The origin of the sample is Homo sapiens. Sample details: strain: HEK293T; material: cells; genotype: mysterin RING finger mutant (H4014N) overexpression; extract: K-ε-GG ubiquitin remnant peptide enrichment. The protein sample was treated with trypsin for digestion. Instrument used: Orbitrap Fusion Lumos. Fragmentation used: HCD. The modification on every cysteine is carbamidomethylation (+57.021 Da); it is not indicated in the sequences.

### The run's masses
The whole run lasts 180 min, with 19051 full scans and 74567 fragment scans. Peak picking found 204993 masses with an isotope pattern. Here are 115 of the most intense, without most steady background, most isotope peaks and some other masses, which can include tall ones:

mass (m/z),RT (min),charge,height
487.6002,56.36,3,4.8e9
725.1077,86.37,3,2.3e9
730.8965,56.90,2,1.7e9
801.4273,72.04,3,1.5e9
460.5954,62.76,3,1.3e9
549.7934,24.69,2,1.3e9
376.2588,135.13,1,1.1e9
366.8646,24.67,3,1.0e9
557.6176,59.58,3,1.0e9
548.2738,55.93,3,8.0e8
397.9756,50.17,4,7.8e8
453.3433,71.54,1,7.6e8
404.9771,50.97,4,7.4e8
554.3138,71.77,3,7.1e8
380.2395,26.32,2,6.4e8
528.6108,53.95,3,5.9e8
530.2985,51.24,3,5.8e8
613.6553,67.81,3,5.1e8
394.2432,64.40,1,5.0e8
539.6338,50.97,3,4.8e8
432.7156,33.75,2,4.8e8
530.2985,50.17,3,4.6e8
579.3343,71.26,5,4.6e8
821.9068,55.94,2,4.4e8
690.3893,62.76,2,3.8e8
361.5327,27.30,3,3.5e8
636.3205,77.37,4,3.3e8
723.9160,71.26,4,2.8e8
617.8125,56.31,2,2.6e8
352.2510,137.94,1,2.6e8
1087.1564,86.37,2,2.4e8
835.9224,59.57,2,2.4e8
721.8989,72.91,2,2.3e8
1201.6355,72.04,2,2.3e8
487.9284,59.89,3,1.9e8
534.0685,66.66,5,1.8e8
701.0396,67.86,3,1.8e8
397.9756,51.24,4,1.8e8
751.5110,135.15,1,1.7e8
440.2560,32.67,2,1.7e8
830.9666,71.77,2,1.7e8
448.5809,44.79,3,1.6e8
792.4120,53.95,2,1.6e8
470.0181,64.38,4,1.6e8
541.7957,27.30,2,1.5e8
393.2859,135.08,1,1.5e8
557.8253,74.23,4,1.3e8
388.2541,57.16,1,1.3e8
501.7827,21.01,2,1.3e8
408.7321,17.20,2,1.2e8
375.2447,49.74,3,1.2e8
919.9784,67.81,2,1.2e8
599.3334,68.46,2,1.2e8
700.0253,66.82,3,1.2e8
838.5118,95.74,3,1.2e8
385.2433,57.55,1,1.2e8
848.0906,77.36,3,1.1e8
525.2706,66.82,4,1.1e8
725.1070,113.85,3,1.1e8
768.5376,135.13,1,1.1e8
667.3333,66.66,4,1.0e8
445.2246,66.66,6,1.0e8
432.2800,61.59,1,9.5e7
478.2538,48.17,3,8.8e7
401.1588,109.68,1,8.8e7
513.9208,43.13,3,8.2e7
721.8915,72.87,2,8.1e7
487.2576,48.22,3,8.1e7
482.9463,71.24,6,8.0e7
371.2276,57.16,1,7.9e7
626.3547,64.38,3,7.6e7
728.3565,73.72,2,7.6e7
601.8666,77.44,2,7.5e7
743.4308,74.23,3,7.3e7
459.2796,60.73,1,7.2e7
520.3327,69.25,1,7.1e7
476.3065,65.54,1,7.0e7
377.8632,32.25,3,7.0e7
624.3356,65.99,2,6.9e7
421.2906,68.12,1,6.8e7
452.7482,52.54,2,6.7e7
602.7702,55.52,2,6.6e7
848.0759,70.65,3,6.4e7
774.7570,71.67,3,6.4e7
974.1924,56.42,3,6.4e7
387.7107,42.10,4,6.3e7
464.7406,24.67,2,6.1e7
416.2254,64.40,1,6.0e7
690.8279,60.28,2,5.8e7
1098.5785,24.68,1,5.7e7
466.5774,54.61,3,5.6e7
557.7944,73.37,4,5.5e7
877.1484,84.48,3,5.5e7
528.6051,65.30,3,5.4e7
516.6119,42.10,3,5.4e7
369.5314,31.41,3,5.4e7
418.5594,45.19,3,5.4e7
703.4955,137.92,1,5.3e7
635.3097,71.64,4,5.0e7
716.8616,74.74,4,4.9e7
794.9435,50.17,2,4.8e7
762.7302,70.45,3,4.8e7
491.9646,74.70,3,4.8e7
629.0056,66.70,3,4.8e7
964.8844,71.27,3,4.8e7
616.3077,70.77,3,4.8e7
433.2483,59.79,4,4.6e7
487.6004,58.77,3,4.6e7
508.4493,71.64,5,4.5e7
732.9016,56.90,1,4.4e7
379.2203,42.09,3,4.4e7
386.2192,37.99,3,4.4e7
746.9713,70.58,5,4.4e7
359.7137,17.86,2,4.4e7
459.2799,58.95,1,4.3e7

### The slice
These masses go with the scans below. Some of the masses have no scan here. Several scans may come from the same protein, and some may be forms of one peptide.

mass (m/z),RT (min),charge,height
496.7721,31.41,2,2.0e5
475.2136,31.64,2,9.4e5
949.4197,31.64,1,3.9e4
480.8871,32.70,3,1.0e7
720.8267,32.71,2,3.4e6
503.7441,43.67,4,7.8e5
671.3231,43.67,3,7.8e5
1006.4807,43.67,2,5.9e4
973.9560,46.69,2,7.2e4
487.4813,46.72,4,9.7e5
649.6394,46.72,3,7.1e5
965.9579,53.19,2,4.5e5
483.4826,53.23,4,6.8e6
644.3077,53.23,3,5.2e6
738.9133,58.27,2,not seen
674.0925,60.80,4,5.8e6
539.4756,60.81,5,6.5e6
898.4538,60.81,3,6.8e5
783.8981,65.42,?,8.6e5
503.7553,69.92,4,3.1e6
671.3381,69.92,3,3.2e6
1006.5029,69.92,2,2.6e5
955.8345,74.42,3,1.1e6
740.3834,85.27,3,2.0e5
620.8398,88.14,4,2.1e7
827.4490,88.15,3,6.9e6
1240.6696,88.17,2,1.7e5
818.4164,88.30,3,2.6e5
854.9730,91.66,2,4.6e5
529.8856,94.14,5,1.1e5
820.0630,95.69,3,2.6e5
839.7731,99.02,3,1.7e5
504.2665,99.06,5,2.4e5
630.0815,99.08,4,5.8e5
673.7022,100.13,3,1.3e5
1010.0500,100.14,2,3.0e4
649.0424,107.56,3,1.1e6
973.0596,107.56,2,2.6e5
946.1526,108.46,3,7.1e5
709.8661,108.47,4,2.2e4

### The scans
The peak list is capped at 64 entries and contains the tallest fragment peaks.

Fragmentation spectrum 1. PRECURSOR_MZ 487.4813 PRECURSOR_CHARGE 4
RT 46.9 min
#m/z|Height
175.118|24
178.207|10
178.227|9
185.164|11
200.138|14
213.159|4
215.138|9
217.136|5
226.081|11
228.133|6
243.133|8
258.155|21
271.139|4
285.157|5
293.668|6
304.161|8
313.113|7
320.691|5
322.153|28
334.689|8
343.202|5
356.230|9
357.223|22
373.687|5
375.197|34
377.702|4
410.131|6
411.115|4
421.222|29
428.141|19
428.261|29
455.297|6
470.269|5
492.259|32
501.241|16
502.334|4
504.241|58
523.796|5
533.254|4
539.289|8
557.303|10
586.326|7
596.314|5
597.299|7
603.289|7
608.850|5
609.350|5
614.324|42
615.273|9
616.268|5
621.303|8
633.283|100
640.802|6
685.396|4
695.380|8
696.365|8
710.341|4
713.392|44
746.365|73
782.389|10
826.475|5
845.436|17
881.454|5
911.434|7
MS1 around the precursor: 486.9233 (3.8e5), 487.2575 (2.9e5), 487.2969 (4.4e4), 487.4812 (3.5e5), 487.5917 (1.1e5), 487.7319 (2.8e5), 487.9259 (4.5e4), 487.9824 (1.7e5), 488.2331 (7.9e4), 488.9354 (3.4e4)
Ion assignments:
175.118	y_1 +R
322.153	y_2 +M(+15.99)
421.222	y_3 +V
492.259	y_4 +A
621.303	y_5 +E
258.155	y_2-CH4SO
357.223	y_3-CH4SO
428.261	y_4-CH4SO
557.303	y_5-CH4SO
603.289	y_5-H2O
226.081	b_2-H2O
313.113	b_3-H2O
428.141	b_4-H2O
Candidates:
#1 ENSDVK(+114.04)THGPFEAVM(+15.99)R (highly likely)
From: E3 ubiquitin-protein ligase RNF213 (RNF213, Q63HN8)

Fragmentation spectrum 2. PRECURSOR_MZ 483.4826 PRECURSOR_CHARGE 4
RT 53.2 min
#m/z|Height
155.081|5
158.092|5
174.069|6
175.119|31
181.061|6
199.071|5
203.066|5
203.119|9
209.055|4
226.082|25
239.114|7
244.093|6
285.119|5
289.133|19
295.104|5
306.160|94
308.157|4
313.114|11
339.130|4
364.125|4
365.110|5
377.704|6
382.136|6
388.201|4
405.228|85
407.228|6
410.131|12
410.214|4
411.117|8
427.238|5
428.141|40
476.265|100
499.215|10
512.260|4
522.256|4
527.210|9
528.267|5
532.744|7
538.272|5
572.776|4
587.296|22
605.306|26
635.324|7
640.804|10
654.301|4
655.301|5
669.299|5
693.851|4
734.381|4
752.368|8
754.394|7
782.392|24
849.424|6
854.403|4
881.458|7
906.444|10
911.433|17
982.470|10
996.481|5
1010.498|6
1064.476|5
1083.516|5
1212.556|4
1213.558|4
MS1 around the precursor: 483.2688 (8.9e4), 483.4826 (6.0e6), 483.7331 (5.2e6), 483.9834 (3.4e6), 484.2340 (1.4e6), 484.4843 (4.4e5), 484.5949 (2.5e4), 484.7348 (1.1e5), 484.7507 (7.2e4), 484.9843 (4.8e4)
Compared with scan 1, this peptide measures about 15.99 Da lighter. Shared peaks include scan 1's y_1. Moved by the same mass: scan 1's y_2 to 306.160, y_3 to 405.228, y_4 to 476.265, y_5 to 605.306.
Ion assignments:
175.119	y_1 +R
306.160	y_2 +M
405.228	y_3 +V
203.119	y_3^2
476.265	y_4 +A
605.306	y_5 +E
752.368	y_6 +F
849.424	y_7 +P
906.444	y_8 +G
522.256	y_9^2 +H
572.776	y_10^2 +T
693.851	y_11^2 +K(+114.04)
244.093	b_2 +EN
158.092	y_1-NH3
289.133	y_2-NH3
388.201	y_3-NH3
587.296	y_5-H2O
734.381	y_12-H2O^2
226.082	b_2-H2O
313.114	b_3-H2O
428.141	b_4-H2O
527.210	b_5-H2O
1064.476	b_9-H2O
532.744	b_9-H2O^2
655.301	b_11-NH3^2
155.081	GP internal
203.066	SD internal
239.114	TH internal
538.272	K(+114.04)THG internal
Candidates:
#1 ENSDVK(+114.04)THGPFEAVMR (almost certain)
From: E3 ubiquitin-protein ligase RNF213 (RNF213, Q63HN8)

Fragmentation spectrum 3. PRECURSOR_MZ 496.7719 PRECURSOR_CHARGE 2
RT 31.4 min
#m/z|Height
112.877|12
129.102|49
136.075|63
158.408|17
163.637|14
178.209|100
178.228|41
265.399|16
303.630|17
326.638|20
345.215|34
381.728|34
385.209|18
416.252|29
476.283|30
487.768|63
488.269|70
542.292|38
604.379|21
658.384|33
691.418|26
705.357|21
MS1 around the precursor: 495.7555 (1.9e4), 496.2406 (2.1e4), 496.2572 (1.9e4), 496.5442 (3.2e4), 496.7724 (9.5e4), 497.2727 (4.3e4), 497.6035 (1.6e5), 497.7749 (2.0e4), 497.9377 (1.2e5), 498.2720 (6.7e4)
Ion assignments:
476.283	y_4
604.379	y_5 +K
691.418	y_6 +S
381.728	y_7^2 +A
487.768	prec-H2O^2
488.269	prec-H2O^2 13C
Candidates:
#1 ETASKTLSR (almost certain)
From: E3 ubiquitin-protein ligase RNF213 (RNF213, Q63HN8)

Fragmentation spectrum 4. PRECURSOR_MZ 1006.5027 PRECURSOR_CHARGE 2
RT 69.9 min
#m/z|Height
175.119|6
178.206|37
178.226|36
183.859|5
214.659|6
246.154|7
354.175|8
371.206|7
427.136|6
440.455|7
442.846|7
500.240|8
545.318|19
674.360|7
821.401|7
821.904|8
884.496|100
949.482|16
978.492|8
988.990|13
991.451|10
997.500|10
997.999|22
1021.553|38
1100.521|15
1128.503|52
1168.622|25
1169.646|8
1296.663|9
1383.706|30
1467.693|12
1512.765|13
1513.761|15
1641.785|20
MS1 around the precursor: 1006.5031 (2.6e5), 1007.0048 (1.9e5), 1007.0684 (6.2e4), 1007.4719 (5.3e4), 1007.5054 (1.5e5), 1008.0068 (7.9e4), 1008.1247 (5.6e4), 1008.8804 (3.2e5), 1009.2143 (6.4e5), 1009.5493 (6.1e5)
Ion assignments:
175.119	y_1 +R
246.154	y_2 +A
545.318	y_4 +WL
674.360	y_5 +E
884.496	y_7 +PL
1021.553	y_8 +H
1168.622	y_9 +F
1296.663	y_10 +Q
1383.706	y_11 +S
1512.765	y_12 +E
1641.785	y_13 +E
821.401	y_13^2
371.206	b_2 +K(+114.04)Q
500.240	b_3 +E
991.451	b_7
1128.503	b_8 +H
1467.693	b_11 +PLE
354.175	b_2-NH3
997.500	prec-H2O^2
997.999	prec-NH3^2
821.904	y_13^2 13C
1513.761	y_12 13C
Candidates:
#1 K(+114.04)QEESQFHPLEWLAR (almost certain)
From: E3 ubiquitin-protein ligase RNF213 (RNF213, Q63HN8)

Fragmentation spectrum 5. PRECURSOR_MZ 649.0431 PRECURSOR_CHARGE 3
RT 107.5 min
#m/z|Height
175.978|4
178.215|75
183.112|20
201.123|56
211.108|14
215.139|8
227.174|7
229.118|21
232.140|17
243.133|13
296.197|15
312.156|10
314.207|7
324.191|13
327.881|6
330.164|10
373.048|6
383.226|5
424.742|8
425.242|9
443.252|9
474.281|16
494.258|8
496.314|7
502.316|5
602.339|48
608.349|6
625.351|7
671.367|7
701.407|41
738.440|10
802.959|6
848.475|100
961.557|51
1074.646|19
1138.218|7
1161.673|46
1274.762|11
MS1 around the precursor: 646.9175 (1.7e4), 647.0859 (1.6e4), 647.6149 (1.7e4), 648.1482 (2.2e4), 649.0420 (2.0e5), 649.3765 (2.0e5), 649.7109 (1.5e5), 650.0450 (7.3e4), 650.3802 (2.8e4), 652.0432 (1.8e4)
Ion assignments:
232.140	y_2 +GR
474.281	y_3 +K(+114.04)
602.339	y_4 +Q
701.407	y_5 +V
848.475	y_6 +F
424.742	y_6^2
961.557	y_7 +L
1074.646	y_8 +L
1161.673	y_9 +S
1274.762	y_10 +L
229.118	b_2 +EV
671.367	b_6
211.108	b_2-H2O
324.191	b_3-H2O
201.123	a_2
314.207	a_3
215.139	IE-CO internal
227.174	LL internal
243.133	IE internal
312.156	IES-H2O internal
330.164	IES internal
443.252	IESL internal
425.242	y_6^2 13C
Candidates:
#1 EVIESLLSLLFVQK(+114.04)GR (almost certain)
From: E3 ubiquitin-protein ligase RNF213 (RNF213, Q63HN8)

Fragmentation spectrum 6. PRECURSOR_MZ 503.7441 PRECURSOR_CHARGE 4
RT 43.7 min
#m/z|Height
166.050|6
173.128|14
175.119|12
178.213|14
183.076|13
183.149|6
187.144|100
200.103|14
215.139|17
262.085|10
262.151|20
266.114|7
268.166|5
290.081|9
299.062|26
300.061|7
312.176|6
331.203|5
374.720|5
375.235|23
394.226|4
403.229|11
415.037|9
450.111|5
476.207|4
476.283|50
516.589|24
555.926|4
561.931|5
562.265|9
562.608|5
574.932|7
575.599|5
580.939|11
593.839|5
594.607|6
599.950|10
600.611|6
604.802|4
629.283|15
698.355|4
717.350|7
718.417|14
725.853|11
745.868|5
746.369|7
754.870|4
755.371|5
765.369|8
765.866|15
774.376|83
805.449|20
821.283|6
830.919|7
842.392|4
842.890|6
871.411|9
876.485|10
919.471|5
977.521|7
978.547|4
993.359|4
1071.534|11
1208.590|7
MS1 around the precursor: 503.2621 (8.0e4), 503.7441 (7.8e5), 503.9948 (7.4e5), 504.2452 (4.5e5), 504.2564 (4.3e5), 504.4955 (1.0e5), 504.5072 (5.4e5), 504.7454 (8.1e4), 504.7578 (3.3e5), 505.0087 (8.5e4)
Ion assignments:
175.119	y_1 +R
262.151	y_2 +S
375.235	y_3 +L
476.283	y_4 +T
718.417	y_5 +K(+114.04)
805.449	y_6 +S
403.229	y_6^2
876.485	y_7 +A
754.870	y_11^2
599.950	y_13^3 +CE
215.139	b_2 +TL
394.226	y_6-H2O^2
745.868	y_11-H2O^2
746.369	y_11-NH3^2
187.144	a_2
262.085	CE-CO internal
290.081	CE internal
450.111	CEC internal
755.371	y_11^2 13C
Candidates:
#1 TLCECK(+114.04)ETASK(+114.04)TLSR (highly likely)
From: E3 ubiquitin-protein ligase RNF213 (RNF213, Q63HN8)

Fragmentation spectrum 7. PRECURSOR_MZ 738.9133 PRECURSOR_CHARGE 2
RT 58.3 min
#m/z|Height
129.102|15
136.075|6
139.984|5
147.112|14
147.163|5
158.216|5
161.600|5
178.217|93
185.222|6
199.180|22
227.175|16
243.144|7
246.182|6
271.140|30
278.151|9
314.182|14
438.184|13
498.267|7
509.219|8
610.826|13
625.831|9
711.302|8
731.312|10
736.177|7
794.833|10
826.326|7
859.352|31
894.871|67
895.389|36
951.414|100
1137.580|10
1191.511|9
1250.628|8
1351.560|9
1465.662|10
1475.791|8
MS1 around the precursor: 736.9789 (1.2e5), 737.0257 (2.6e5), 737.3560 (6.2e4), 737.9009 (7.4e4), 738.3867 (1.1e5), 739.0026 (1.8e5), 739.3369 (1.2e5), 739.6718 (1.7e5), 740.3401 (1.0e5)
Ion assignments:
147.112	y_1 +K
246.182	y_2 +V
498.267	y_4 +HD
1137.580	y_8
625.831	y_9^2 +L
227.175	b_2 +LL
129.102	y_1-H2O
199.180	a_2
136.075	Imm-Y
Candidates:
#1 LLLK(+114.04)YSFHDVK (almost certain)
From: E3 ubiquitin-protein ligase RNF213 (RNF213, Q63HN8)

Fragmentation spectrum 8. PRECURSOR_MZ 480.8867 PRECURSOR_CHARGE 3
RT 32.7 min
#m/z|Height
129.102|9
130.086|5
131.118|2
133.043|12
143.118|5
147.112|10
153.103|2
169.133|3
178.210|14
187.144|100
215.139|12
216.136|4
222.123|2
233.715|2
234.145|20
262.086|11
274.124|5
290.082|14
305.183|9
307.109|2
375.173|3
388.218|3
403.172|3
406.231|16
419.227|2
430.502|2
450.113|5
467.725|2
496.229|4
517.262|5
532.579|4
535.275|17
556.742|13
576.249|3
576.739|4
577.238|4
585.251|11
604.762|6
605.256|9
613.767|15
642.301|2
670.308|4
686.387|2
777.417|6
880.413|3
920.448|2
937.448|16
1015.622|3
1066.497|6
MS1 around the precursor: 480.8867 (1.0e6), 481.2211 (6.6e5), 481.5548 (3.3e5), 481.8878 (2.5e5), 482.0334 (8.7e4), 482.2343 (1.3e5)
Against scan 6, the neutral mass is about 571.31 Da lighter. Recurring here: that scan's b_2. Shifted by that mass: that scan's y_5 to 147.112 (y_1 here), y_6 to 234.145 (y_2 here), y_7 to 305.183 (y_3 here).
Ion assignments:
147.112	y_1 +K
234.145	y_2 +S
305.183	y_3 +A
406.231	y_4 +T
535.275	y_5 +E
777.417	y_6 +K(+114.04)
937.448	y_7 +C
1066.497	y_8 +E
613.767	y_9^2 +C
670.308	y_10^2 +L
215.139	b_2 +TL
375.173	b_3 +C
129.102	y_1-H2O
130.086	y_1-NH3
216.136	y_2-H2O
388.218	y_4-H2O
517.262	y_5-H2O
604.762	y_9-H2O^2
605.256	y_9-NH3^2
187.144	a_2
262.086	CE-CO internal
274.124	LC internal
290.082	CE internal
450.113	CEC internal
133.043	Imm-C(cam)
Candidates:
#1 TLCECK(+114.04)ETASK (almost certain)
From: E3 ubiquitin-protein ligase RNF213 (RNF213, Q63HN8)

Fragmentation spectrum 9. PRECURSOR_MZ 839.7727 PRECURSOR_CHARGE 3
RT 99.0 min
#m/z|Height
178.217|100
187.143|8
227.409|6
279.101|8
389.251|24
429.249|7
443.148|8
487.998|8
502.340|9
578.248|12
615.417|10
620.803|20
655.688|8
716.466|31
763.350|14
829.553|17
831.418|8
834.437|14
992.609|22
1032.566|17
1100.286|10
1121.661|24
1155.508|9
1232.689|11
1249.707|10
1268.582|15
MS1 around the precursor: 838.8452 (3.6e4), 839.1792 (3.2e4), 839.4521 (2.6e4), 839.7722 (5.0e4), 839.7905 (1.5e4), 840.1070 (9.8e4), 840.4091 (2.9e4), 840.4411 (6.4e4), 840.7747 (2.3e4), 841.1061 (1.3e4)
Ion assignments:
389.251	y_2 +K(+114.04)K
502.340	y_3 +L
615.417	y_4 +L
716.466	y_5 +T
829.553	y_6 +L
992.609	y_7 +Y
1121.661	y_8 +E
1249.707	y_9 +Q
1155.508	b_9
578.248	b_9^2
1268.582	b_10 +I
763.350	b_12^2 +QE
1232.689	y_9-NH3
Candidates:
#1 YSFHDVKDYIQEYLTLLK(+114.04)K (almost certain)
From: E3 ubiquitin-protein ligase RNF213 (RNF213, Q63HN8)

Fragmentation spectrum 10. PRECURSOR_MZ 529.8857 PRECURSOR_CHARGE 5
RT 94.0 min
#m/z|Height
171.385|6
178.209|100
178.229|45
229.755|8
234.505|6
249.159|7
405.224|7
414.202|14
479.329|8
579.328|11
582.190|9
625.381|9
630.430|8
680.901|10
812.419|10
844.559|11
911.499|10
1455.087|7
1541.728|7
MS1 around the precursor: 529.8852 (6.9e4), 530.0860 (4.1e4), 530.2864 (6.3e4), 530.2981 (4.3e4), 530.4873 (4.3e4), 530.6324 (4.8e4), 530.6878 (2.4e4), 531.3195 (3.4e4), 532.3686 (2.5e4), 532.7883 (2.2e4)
Ion assignments:
630.430	y_4
844.559	y_6 +TL
479.329	y_7^2 +L
625.381	y_9^2 +EY
680.901	y_10-NH3^2
Candidates:
#1 YSFHDVKDYIQEYLTLLK(+114.04)KK (less likely)
#2 YSFHDVKDYIQEYLTLLKK(+114.04)K (less likely)
Too few site-determining ions to place the modification firmly.
From: E3 ubiquitin-protein ligase RNF213 (RNF213, Q63HN8), if the peptide is right

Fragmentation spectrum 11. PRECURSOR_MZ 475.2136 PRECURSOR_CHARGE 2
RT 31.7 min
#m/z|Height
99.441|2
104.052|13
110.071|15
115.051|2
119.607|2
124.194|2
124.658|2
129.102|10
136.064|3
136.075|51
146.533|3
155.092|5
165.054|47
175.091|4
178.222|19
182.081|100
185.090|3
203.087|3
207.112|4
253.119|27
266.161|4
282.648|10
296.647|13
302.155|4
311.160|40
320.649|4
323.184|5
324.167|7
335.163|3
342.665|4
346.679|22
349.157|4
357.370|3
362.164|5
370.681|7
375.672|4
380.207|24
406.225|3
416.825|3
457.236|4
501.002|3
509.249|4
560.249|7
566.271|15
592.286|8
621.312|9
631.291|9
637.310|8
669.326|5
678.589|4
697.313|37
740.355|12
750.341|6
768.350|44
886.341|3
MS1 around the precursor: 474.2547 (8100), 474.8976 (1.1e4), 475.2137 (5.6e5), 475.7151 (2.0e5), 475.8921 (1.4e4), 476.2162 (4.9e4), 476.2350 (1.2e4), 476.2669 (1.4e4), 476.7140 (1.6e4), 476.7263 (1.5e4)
Ion assignments:
182.081	y_1 +Y
253.119	y_2 +A
380.207	b_2 +HK(+114.04)
566.271	b_4 +GE
697.313	b_5 +M
349.157	b_5^2
768.350	b_6 +A
750.341	b_6-H2O
375.672	b_6-H2O^2
740.355	a_6
175.091	MA-CO internal
203.087	MA internal
560.249	K(+114.04)GEM internal
104.052	Imm-M
110.071	Imm-H
136.075	Imm-Y
Candidates:
#1 HK(+114.04)GEMAY (highly likely)
From: E3 ubiquitin-protein ligase RNF213 (RNF213, Q63HN8)

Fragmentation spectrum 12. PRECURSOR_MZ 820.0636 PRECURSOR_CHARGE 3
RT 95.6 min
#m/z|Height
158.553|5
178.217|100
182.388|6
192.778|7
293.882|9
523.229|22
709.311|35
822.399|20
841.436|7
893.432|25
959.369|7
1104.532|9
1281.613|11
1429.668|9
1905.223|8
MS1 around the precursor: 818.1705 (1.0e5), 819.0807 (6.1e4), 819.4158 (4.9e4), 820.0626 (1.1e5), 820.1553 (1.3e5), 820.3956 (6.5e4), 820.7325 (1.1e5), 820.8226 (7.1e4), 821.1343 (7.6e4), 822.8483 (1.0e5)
Ion assignments:
523.229	y_4
709.311	y_5 +W
822.399	y_6 +L
893.432	y_7 +A
1281.613	y_10 +LQM(+15.99)
1104.532	y_9-CH4SO
Candidates:
#1 VSTEEELK(+114.04)FLQM(+15.99)ALWSCTR (highly likely)
From: E3 ubiquitin-protein ligase RNF213 (RNF213, Q63HN8)

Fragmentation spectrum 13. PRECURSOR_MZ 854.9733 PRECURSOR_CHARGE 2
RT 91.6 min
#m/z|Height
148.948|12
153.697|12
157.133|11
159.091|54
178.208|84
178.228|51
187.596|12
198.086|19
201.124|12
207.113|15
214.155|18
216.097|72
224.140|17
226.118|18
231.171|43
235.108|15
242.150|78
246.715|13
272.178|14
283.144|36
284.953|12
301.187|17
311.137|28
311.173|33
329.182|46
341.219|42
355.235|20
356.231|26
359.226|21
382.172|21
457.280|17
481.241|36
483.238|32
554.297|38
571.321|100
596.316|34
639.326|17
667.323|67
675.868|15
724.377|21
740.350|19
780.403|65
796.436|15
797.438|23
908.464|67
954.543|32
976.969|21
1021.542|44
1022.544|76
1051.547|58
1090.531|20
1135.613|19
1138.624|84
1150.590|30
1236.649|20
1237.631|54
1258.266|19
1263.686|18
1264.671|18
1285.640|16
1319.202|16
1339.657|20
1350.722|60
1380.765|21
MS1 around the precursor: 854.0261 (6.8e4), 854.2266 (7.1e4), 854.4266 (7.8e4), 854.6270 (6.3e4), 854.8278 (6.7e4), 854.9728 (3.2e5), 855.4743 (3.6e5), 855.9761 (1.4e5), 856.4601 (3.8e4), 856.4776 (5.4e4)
Ion assignments:
231.171	y_2 +LV
359.226	y_3 +Q
954.543	y_8
1138.624	y_10 +PS
1380.765	y_11 +K(+114.04)
216.097	b_2 +NT
329.182	b_3 +L
571.321	b_4 +K(+114.04)
1051.547	b_9
1237.631	b_10 +W
1350.722	b_11 +L
675.868	b_11^2
796.436	b_13^2 +QL
341.219	y_3-H2O
198.086	b_2-H2O
311.173	b_3-H2O
554.297	b_4-NH3
301.187	a_3
355.235	LQL internal
457.280	TLK(+114.04) internal
481.241	PSPQA internal
483.238	PQAW internal
596.316	PQAWL internal
667.323	PSPQAW internal
724.377	PQAWLQ internal
159.091	Imm-W
Candidates:
#1 NTLK(+114.04)PSPQAWLQLV (almost certain)
From: E3 ubiquitin-protein ligase RNF213 (RNF213, Q63HN8)

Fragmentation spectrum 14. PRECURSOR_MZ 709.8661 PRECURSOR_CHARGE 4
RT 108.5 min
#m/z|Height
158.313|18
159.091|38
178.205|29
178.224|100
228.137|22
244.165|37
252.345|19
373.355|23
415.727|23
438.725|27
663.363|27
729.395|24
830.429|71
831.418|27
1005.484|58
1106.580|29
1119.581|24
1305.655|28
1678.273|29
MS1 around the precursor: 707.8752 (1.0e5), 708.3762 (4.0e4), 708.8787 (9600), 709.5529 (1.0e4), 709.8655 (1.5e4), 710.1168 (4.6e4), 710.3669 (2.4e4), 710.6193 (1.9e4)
Ion assignments:
244.165	y_2 +PK
830.429	y_8
1106.580	y_10 +YI
1305.655	y_12 +AQ
438.725	b_6^2
1005.484	b_7 +E
729.395	b_5-H2O
159.091	Imm-W
Candidates:
#1 IK(+114.04)DYLEELWVQAQYITDAEGLPK (highly likely)
From: E3 ubiquitin-protein ligase RNF213 (RNF213, Q63HN8)

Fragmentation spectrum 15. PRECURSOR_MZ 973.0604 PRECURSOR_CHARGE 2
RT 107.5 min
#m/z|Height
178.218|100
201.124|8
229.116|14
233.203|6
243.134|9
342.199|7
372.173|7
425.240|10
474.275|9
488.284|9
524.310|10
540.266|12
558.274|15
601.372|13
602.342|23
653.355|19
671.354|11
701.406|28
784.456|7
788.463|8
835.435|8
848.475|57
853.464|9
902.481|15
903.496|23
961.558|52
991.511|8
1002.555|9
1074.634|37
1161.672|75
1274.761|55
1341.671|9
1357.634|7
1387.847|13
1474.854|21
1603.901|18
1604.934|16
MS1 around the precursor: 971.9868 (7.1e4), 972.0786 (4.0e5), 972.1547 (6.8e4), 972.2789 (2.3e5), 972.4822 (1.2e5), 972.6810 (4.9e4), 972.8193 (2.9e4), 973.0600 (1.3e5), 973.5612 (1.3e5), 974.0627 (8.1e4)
The same neutral mass as scan 5, in a different charge state and at about the same time. Recurring here: scan 5's y_3, y_4, y_5, y_6, y_7, y_8, y_9 and y_10.
Ion assignments:
474.275	y_3 +K(+114.04)GR
602.342	y_4 +Q
701.406	y_5 +V
848.475	y_6 +F
961.558	y_7 +L
1074.634	y_8 +L
1161.672	y_9 +S
1274.761	y_10 +L
1387.847	y_11 +L
1474.854	y_12 +S
1603.901	y_13 +E
229.116	b_2 +EV
342.199	b_3 +I
558.274	b_5 +ES
671.354	b_6 +L
784.456	b_7 +L
540.266	b_5-H2O
653.355	b_6-H2O
853.464	b_8-H2O
201.124	a_2
243.134	IE internal
488.284	LFVQ internal
Candidates:
#1 EVIESLLSLLFVQK(+114.04)GR (almost certain)
From: E3 ubiquitin-protein ligase RNF213 (RNF213, Q63HN8)

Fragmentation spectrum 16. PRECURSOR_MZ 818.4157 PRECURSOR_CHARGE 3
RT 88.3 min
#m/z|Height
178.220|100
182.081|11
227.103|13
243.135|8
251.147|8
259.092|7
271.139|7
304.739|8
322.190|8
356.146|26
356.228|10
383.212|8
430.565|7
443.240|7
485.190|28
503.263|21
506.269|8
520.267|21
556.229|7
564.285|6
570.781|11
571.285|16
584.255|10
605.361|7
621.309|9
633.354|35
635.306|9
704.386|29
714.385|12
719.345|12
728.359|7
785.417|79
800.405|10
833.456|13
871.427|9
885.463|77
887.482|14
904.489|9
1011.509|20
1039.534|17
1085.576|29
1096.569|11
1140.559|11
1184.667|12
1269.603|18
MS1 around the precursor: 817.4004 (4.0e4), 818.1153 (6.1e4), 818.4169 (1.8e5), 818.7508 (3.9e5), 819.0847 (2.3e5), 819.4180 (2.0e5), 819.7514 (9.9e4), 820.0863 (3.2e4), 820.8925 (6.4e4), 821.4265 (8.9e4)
Ion assignments:
182.081	y_1 +Y
503.263	y_4 +HLA
885.463	y_7 +PWV
443.240	y_7^2
1085.576	y_9 +SL
1184.667	y_10 +V
356.228	b_2 +LK(+114.04)
714.385	b_6
785.417	b_7 +A
1011.509	b_9 +PE
506.269	b_9^2
1140.559	b_10 +E
570.781	b_10^2
1269.603	b_11 +E
635.306	b_11^2
728.359	b_13^2 +VS
719.345	b_13-H2O^2
227.103	PE internal
259.092	EE internal
322.190	HLA internal
356.146	PEE internal
383.212	PWV internal
485.190	PEEE internal
520.267	PWVH internal
584.255	PEEEV internal
633.354	PWVHL internal
704.386	PWVHLA internal
571.285	b_10^2 13C
Candidates:
#1 LK(+114.04)AASEAPEEEVSLPWVHLAY (almost certain)
From: E3 ubiquitin-protein ligase RNF213 (RNF213, Q63HN8)

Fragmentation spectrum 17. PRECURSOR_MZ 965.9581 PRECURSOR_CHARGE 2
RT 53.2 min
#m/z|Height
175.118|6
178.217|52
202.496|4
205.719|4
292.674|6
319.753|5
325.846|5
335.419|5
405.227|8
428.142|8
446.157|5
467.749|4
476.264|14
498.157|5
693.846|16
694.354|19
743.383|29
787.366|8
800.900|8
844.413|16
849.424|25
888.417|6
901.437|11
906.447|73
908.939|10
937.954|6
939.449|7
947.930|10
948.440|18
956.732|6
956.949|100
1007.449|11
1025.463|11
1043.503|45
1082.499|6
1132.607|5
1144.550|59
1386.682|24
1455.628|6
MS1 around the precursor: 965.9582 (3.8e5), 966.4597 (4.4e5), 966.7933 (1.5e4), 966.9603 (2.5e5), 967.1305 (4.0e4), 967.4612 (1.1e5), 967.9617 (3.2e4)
Same neutral mass as scan 2, in a different charge state and at about the same time. Shared peaks include scan 2's y_1, y_3, y_4, y_7, y_8 and y_11^2.
Ion assignments:
175.118	y_1 +R
405.227	y_3 +VM
476.264	y_4 +A
849.424	y_7 +PFE
906.447	y_8 +G
1043.503	y_9 +H
1144.550	y_10 +T
1386.682	y_11 +K(+114.04)
693.846	y_11^2
743.383	y_12^2 +V
800.900	y_13^2 +D
844.413	y_14^2 +S
901.437	y_15^2 +N
446.157	b_4
787.366	b_6 +VK(+114.04)
888.417	b_7 +T
1025.463	b_8 +H
1082.499	b_9 +G
1455.628	b_12 +PFE
428.142	b_4-H2O
1007.449	b_8-H2O
956.949	prec-H2O^2
694.354	y_11^2 13C
Candidates:
#1 ENSDVK(+114.04)THGPFEAVMR (almost certain)
From: E3 ubiquitin-protein ligase RNF213 (RNF213, Q63HN8)

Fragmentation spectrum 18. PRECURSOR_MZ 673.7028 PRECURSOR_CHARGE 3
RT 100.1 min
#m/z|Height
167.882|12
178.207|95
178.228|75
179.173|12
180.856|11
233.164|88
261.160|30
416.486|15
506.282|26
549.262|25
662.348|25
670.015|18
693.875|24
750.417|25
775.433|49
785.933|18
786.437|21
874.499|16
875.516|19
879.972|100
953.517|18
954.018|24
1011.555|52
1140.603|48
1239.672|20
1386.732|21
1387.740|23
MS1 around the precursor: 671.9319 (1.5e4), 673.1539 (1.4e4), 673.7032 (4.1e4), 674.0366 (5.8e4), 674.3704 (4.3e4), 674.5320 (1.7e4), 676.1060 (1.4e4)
Ion assignments:
549.262	y_5
662.348	y_6 +L
775.433	y_7 +L
874.499	y_8 +V
1011.555	y_9 +H
506.282	y_9^2
1140.603	y_10 +E
1239.672	y_11 +V
1386.732	y_12 +F
693.875	y_12^2
750.417	y_13^2 +L
785.933	y_14^2 +A
879.972	y_16^2 +ST
953.517	y_17^2 +F
261.160	b_2 +IF
233.164	a_2
786.437	y_14^2 13C
954.018	y_17^2 13C
1387.740	y_12 13C
Candidates:
#1 IFSTALFVEHVLLGTESR (almost certain)
From: E3 ubiquitin-protein ligase RNF213 (RNF213, Q63HN8)

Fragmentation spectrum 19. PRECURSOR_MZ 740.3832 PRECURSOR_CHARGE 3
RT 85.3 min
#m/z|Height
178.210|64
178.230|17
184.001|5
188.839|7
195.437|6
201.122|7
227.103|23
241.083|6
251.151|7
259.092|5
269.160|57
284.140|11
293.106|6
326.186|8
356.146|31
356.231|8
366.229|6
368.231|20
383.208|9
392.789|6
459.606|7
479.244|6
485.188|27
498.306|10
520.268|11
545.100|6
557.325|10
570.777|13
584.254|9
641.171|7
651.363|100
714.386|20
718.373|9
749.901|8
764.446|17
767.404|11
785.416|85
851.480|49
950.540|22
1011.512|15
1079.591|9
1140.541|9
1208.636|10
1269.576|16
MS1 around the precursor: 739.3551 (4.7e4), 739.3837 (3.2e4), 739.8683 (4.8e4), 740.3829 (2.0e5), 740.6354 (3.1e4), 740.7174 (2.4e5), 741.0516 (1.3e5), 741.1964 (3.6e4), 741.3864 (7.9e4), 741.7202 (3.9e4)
Against scan 16, this peptide measures about 234.10 Da lighter. Shared peaks include scan 16's b_2, b_6, b_7, b_9, b_10 and b_10^2. Shifted by that mass, divided by the ion's charge: scan 16's y_4 to 269.160 (y_2 here), y_7 to 651.363 (y_5 here), y_7^2 to 326.186 (y_5^2 here), y_9 to 851.480 (y_7 here).
Ion assignments:
269.160	y_2 +HL
368.231	y_3 +V
651.363	y_5 +PW
326.186	y_5^2
764.446	y_6 +L
851.480	y_7 +S
950.540	y_8 +V
1079.591	y_9 +E
1208.636	y_10 +E
356.231	b_2 +LK(+114.04)
498.306	b_4 +AA
714.386	b_6 +SE
785.416	b_7 +A
1011.512	b_9 +PE
1140.541	b_10 +E
570.777	b_10^2
251.151	y_2-H2O
767.404	b_7-H2O
201.122	SL internal
227.103	PE internal
241.083	EE-H2O internal
259.092	EE internal
284.140	PW internal
356.146	PEE internal
383.208	PWV internal
485.188	PEEE internal
520.268	PWVH internal
584.254	PEEEV internal
Candidates:
#1 LK(+114.04)AASEAPEEEVSLPWVHL (almost certain)
From: E3 ubiquitin-protein ligase RNF213 (RNF213, Q63HN8)

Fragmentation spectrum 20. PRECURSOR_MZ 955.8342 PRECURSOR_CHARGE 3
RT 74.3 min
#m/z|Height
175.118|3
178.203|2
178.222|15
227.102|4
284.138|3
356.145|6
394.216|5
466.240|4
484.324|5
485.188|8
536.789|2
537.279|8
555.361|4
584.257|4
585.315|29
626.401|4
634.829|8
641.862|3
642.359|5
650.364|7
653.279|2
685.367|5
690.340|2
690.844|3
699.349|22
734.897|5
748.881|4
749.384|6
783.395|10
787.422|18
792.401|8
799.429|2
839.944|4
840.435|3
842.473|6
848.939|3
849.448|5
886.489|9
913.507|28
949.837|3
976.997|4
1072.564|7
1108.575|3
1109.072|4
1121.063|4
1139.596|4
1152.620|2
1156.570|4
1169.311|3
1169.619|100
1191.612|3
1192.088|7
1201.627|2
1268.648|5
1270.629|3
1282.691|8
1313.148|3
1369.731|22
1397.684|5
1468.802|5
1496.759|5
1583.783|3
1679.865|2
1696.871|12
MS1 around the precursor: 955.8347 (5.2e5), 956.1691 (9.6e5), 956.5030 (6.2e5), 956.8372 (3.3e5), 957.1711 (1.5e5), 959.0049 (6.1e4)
Ion assignments:
175.118	y_1 +R
466.240	y_3 +YQ
537.279	y_4 +A
650.364	y_5 +L
787.422	y_6 +H
394.216	y_6^2
886.489	y_7 +V
1072.564	y_8 +W
536.789	y_8^2
1169.619	y_9 +P
585.315	y_9^2
1282.691	y_10 +L
641.862	y_10^2
1369.731	y_11 +S
685.367	y_11^2
1468.802	y_12 +V
734.897	y_12^2
799.429	y_13^2 +E
976.997	y_16^2 +PEE
1191.612	y_21^2
484.324	b_3 +KLK(+114.04)
555.361	b_4 +A
626.401	b_5 +A
842.473	b_7 +SE
913.507	b_8 +A
1139.596	b_10 +PE
1268.648	b_11 +E
634.829	b_11^2
1397.684	b_12 +E
699.349	b_12^2
1496.759	b_13 +V
748.881	b_13^2
1583.783	b_14 +S
792.401	b_14^2
1696.871	b_15 +L
848.939	b_15^2
1108.575	b_19^2
690.340	b_12-H2O^2
690.844	b_12-NH3^2
783.395	b_14-H2O^2
1679.865	b_15-NH3
839.944	b_15-H2O^2
840.435	b_15-NH3^2
949.837	prec-H2O^3
227.102	PE internal
284.138	PW internal
356.145	PEE internal
485.188	PEEE internal
584.257	PEEEV internal
642.359	y_10^2 13C
749.384	b_13^2 13C
849.448	b_15^2 13C
1109.072	b_19^2 13C
Candidates:
#1 KLK(+114.04)AASEAPEEEVSLPWVHLAYQR (more likely than not)
#2 K(+114.04)LKAASEAPEEEVSLPWVHLAYQR (less likely)
Too few site-determining ions to place the modification firmly.
From: E3 ubiquitin-protein ligase RNF213 (RNF213, Q63HN8)

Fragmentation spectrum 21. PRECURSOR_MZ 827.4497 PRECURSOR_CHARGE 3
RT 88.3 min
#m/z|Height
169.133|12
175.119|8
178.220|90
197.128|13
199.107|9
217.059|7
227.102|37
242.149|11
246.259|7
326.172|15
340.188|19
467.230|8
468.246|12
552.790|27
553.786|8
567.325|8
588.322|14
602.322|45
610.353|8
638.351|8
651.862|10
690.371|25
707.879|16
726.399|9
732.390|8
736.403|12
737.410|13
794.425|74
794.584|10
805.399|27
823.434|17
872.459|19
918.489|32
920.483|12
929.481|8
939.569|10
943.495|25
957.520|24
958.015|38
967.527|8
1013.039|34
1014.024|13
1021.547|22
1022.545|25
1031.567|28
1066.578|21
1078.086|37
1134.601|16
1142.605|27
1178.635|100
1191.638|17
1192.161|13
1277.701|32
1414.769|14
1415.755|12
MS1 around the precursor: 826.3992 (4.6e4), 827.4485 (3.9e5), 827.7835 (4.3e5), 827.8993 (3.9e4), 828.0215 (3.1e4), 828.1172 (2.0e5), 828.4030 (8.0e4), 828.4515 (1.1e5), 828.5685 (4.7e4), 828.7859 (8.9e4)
Ion assignments:
175.119	y_1 +R
690.371	y_4 +K(+114.04)CL
805.399	y_5 +D
918.489	y_6 +L
1031.567	y_7 +L
1178.635	y_8 +F
1277.701	y_9 +V
1414.769	y_10 +H
707.879	y_10^2
872.459	y_13^2 +VTE
957.520	y_15^2 +GL
1021.547	y_16^2 +Q
1078.086	y_17^2 +L
1142.605	y_18^2 +E
794.425	y_19^3 +P
197.128	b_2 +VP
326.172	b_3 +E
737.410	b_7
1066.578	b_10 +VTE
602.322	b_11^2 +H
651.862	b_12^2 +V
920.483	y_14-NH3^2
1013.039	y_16-NH3^2
169.133	a_2
199.107	PE-CO internal
227.102	PE internal
242.149	LQ internal
340.188	PEL internal
468.246	PELQ internal
638.351	PELQGL internal
958.015	y_15^2 13C
Candidates:
#1 VPELQGLVTEHVFLLDK(+114.04)CLR (almost certain)
From: E3 ubiquitin-protein ligase RNF213 (RNF213, Q63HN8)

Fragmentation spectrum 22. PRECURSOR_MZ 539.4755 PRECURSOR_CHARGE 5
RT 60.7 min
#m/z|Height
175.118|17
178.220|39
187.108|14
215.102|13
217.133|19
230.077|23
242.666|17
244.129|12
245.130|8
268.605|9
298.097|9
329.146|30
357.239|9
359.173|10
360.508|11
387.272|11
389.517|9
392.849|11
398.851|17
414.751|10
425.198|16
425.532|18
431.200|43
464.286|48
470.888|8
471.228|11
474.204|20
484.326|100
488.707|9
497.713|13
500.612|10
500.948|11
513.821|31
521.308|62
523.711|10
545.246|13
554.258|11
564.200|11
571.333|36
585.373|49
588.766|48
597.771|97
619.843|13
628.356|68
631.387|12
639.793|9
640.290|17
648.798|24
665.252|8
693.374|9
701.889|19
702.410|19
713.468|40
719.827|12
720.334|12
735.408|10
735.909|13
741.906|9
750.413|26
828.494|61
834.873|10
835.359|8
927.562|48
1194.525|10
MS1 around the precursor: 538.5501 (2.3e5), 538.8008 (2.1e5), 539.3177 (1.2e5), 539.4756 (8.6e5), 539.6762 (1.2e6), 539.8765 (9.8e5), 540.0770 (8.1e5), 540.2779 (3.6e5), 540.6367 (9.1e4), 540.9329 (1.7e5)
Ion assignments:
175.118	y_1 +R
387.272	y_3 +VI
484.326	y_4 +P
242.666	y_4^2
585.373	y_5 +T
713.468	y_6 +K
357.239	y_6^2
828.494	y_7 +D
414.751	y_7^2
927.562	y_8 +V
464.286	y_8^2
513.821	y_9^2 +V
571.333	y_10^2 +D
628.356	y_11^2 +N
701.889	y_12^2 +F
750.413	y_13^2 +P
500.612	y_13^3
298.097	b_2 +HC
564.200	b_4 +EH
665.252	b_5 +T
497.713	b_7^2 +K(+114.04)S
554.258	b_8^2 +L
1194.525	b_9 +S
597.771	b_9^2
398.851	b_9^3
431.200	b_10^3 +P
719.827	b_11^2 +F
619.843	y_11-NH3^2
693.374	y_12-NH3^2
741.906	y_13-NH3^2
488.707	b_7-H2O^2
545.246	b_8-H2O^2
588.766	b_9-H2O^2
187.108	DV-CO internal
215.102	DV internal
217.133	PF-CO internal
230.077	ND internal
244.129	DK internal
245.130	PF internal
329.146	NDV internal
359.173	PFN internal
500.948	y_13^3 13C
720.334	b_11^2 13C
Candidates:
#1 HCEHTK(+114.04)SLSPFNDVVDKTPVIR (almost certain)
From: E3 ubiquitin-protein ligase RNF213 (RNF213, Q63HN8)

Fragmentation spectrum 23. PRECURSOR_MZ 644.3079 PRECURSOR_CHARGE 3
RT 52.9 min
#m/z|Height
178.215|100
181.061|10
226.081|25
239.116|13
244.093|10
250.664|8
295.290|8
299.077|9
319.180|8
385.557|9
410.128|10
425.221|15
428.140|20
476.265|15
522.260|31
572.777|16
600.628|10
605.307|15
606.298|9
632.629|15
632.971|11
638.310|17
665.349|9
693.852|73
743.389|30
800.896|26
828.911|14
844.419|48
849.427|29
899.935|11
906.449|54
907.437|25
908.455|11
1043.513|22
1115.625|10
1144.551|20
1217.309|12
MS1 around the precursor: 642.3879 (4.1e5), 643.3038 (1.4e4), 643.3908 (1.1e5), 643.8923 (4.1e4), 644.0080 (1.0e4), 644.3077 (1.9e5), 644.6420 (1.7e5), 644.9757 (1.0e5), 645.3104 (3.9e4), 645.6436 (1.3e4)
The same neutral mass as scan 17, at another charge and at about the same time. The peaks in common include that scan's y_7, y_8, y_9, y_10, y_11^2, y_12^2, y_13^2 and y_14^2.
Ion assignments:
476.265	y_4
605.307	y_5 +E
849.427	y_7 +PF
425.221	y_7^2
906.449	y_8 +G
1043.513	y_9 +H
522.260	y_9^2
1144.551	y_10 +T
572.777	y_10^2
693.852	y_11^2 +K(+114.04)
743.389	y_12^2 +V
800.896	y_13^2 +D
844.419	y_14^2 +S
244.093	b_2 +EN
226.081	b_2-H2O
428.140	b_4-H2O
638.310	prec-H2O^3
239.116	TH internal
Candidates:
#1 ENSDVK(+114.04)THGPFEAVMR (almost certain)
From: E3 ubiquitin-protein ligase RNF213 (RNF213, Q63HN8)

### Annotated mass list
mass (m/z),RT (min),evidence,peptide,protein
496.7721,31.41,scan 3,ETASKTLSR,RNF213
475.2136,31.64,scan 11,HK(+114.04)GEMAY,RNF213
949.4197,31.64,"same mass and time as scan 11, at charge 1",HK(+114.04)GEMAY,RNF213
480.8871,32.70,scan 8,TLCECK(+114.04)ETASK,RNF213
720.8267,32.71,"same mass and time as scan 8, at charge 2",TLCECK(+114.04)ETASK,RNF213
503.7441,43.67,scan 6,TLCECK(+114.04)ETASK(+114.04)TLSR,RNF213
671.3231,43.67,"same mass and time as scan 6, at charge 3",TLCECK(+114.04)ETASK(+114.04)TLSR,RNF213
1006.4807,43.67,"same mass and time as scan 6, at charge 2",TLCECK(+114.04)ETASK(+114.04)TLSR,RNF213
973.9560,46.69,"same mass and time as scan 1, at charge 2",ENSDVK(+114.04)THGPFEAVM(+15.99)R,RNF213
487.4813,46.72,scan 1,ENSDVK(+114.04)THGPFEAVM(+15.99)R,RNF213
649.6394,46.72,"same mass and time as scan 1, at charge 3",ENSDVK(+114.04)THGPFEAVM(+15.99)R,RNF213
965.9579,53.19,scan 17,ENSDVK(+114.04)THGPFEAVMR,RNF213
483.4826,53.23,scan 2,ENSDVK(+114.04)THGPFEAVMR,RNF213
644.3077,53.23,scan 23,ENSDVK(+114.04)THGPFEAVMR,RNF213
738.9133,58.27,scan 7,LLLK(+114.04)YSFHDVK,RNF213
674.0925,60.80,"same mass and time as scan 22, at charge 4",HCEHTK(+114.04)SLSPFNDVVDKTPVIR,RNF213
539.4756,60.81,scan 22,HCEHTK(+114.04)SLSPFNDVVDKTPVIR,RNF213
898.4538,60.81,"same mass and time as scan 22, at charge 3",HCEHTK(+114.04)SLSPFNDVVDKTPVIR,RNF213
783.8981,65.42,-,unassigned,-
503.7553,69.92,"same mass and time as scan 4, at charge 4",K(+114.04)QEESQFHPLEWLAR,RNF213
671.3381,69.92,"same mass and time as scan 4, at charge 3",K(+114.04)QEESQFHPLEWLAR,RNF213
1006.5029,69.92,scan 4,K(+114.04)QEESQFHPLEWLAR,RNF213
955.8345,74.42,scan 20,KLK(+114.04)AASEAPEEEVSLPWVHLAYQR (site uncertain),RNF213
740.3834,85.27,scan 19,LK(+114.04)AASEAPEEEVSLPWVHL,RNF213
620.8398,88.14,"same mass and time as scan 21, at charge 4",VPELQGLVTEHVFLLDK(+114.04)CLR,RNF213
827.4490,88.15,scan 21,VPELQGLVTEHVFLLDK(+114.04)CLR,RNF213
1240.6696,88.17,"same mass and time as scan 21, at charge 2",VPELQGLVTEHVFLLDK(+114.04)CLR,RNF213
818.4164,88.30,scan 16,LK(+114.04)AASEAPEEEVSLPWVHLAY,RNF213
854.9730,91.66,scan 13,NTLK(+114.04)PSPQAWLQLV,RNF213
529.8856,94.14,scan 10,YSFHDVKDYIQEYLTLLK(+114.04)KK (only a guess),"RNF213, if the peptide is right"
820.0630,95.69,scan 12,VSTEEELK(+114.04)FLQM(+15.99)ALWSCTR,RNF213
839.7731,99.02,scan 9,YSFHDVKDYIQEYLTLLK(+114.04)K,RNF213
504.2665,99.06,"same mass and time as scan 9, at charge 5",YSFHDVKDYIQEYLTLLK(+114.04)K,RNF213
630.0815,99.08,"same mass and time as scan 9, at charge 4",YSFHDVKDYIQEYLTLLK(+114.04)K,RNF213
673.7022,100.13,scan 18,IFSTALFVEHVLLGTESR,RNF213
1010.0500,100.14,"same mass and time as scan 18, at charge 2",IFSTALFVEHVLLGTESR,RNF213
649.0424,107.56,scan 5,EVIESLLSLLFVQK(+114.04)GR,RNF213
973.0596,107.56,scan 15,EVIESLLSLLFVQK(+114.04)GR,RNF213
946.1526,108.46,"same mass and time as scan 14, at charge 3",IK(+114.04)DYLEELWVQAQYITDAEGLPK,RNF213
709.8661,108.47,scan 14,IK(+114.04)DYLEELWVQAQYITDAEGLPK,RNF213

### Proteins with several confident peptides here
- Scans 1, 2, 3, 4, 5, 6, 7, 8, 9, 11, 12, 13, 14, 15, 16, 17, 18, 19, 20, 21, 22 and 23: 18 peptides of E3 ubiquitin-protein ligase RNF213 (RNF213, Q63HN8). These scans cover residues 3592-3606, 3686-3692, 3715-3737, 3778-3820, 3873-3886, 3923-3991, 4087-4102, 4110-4131 and 4137-4159 of its 5207 residues. Scan 10 may belong here too.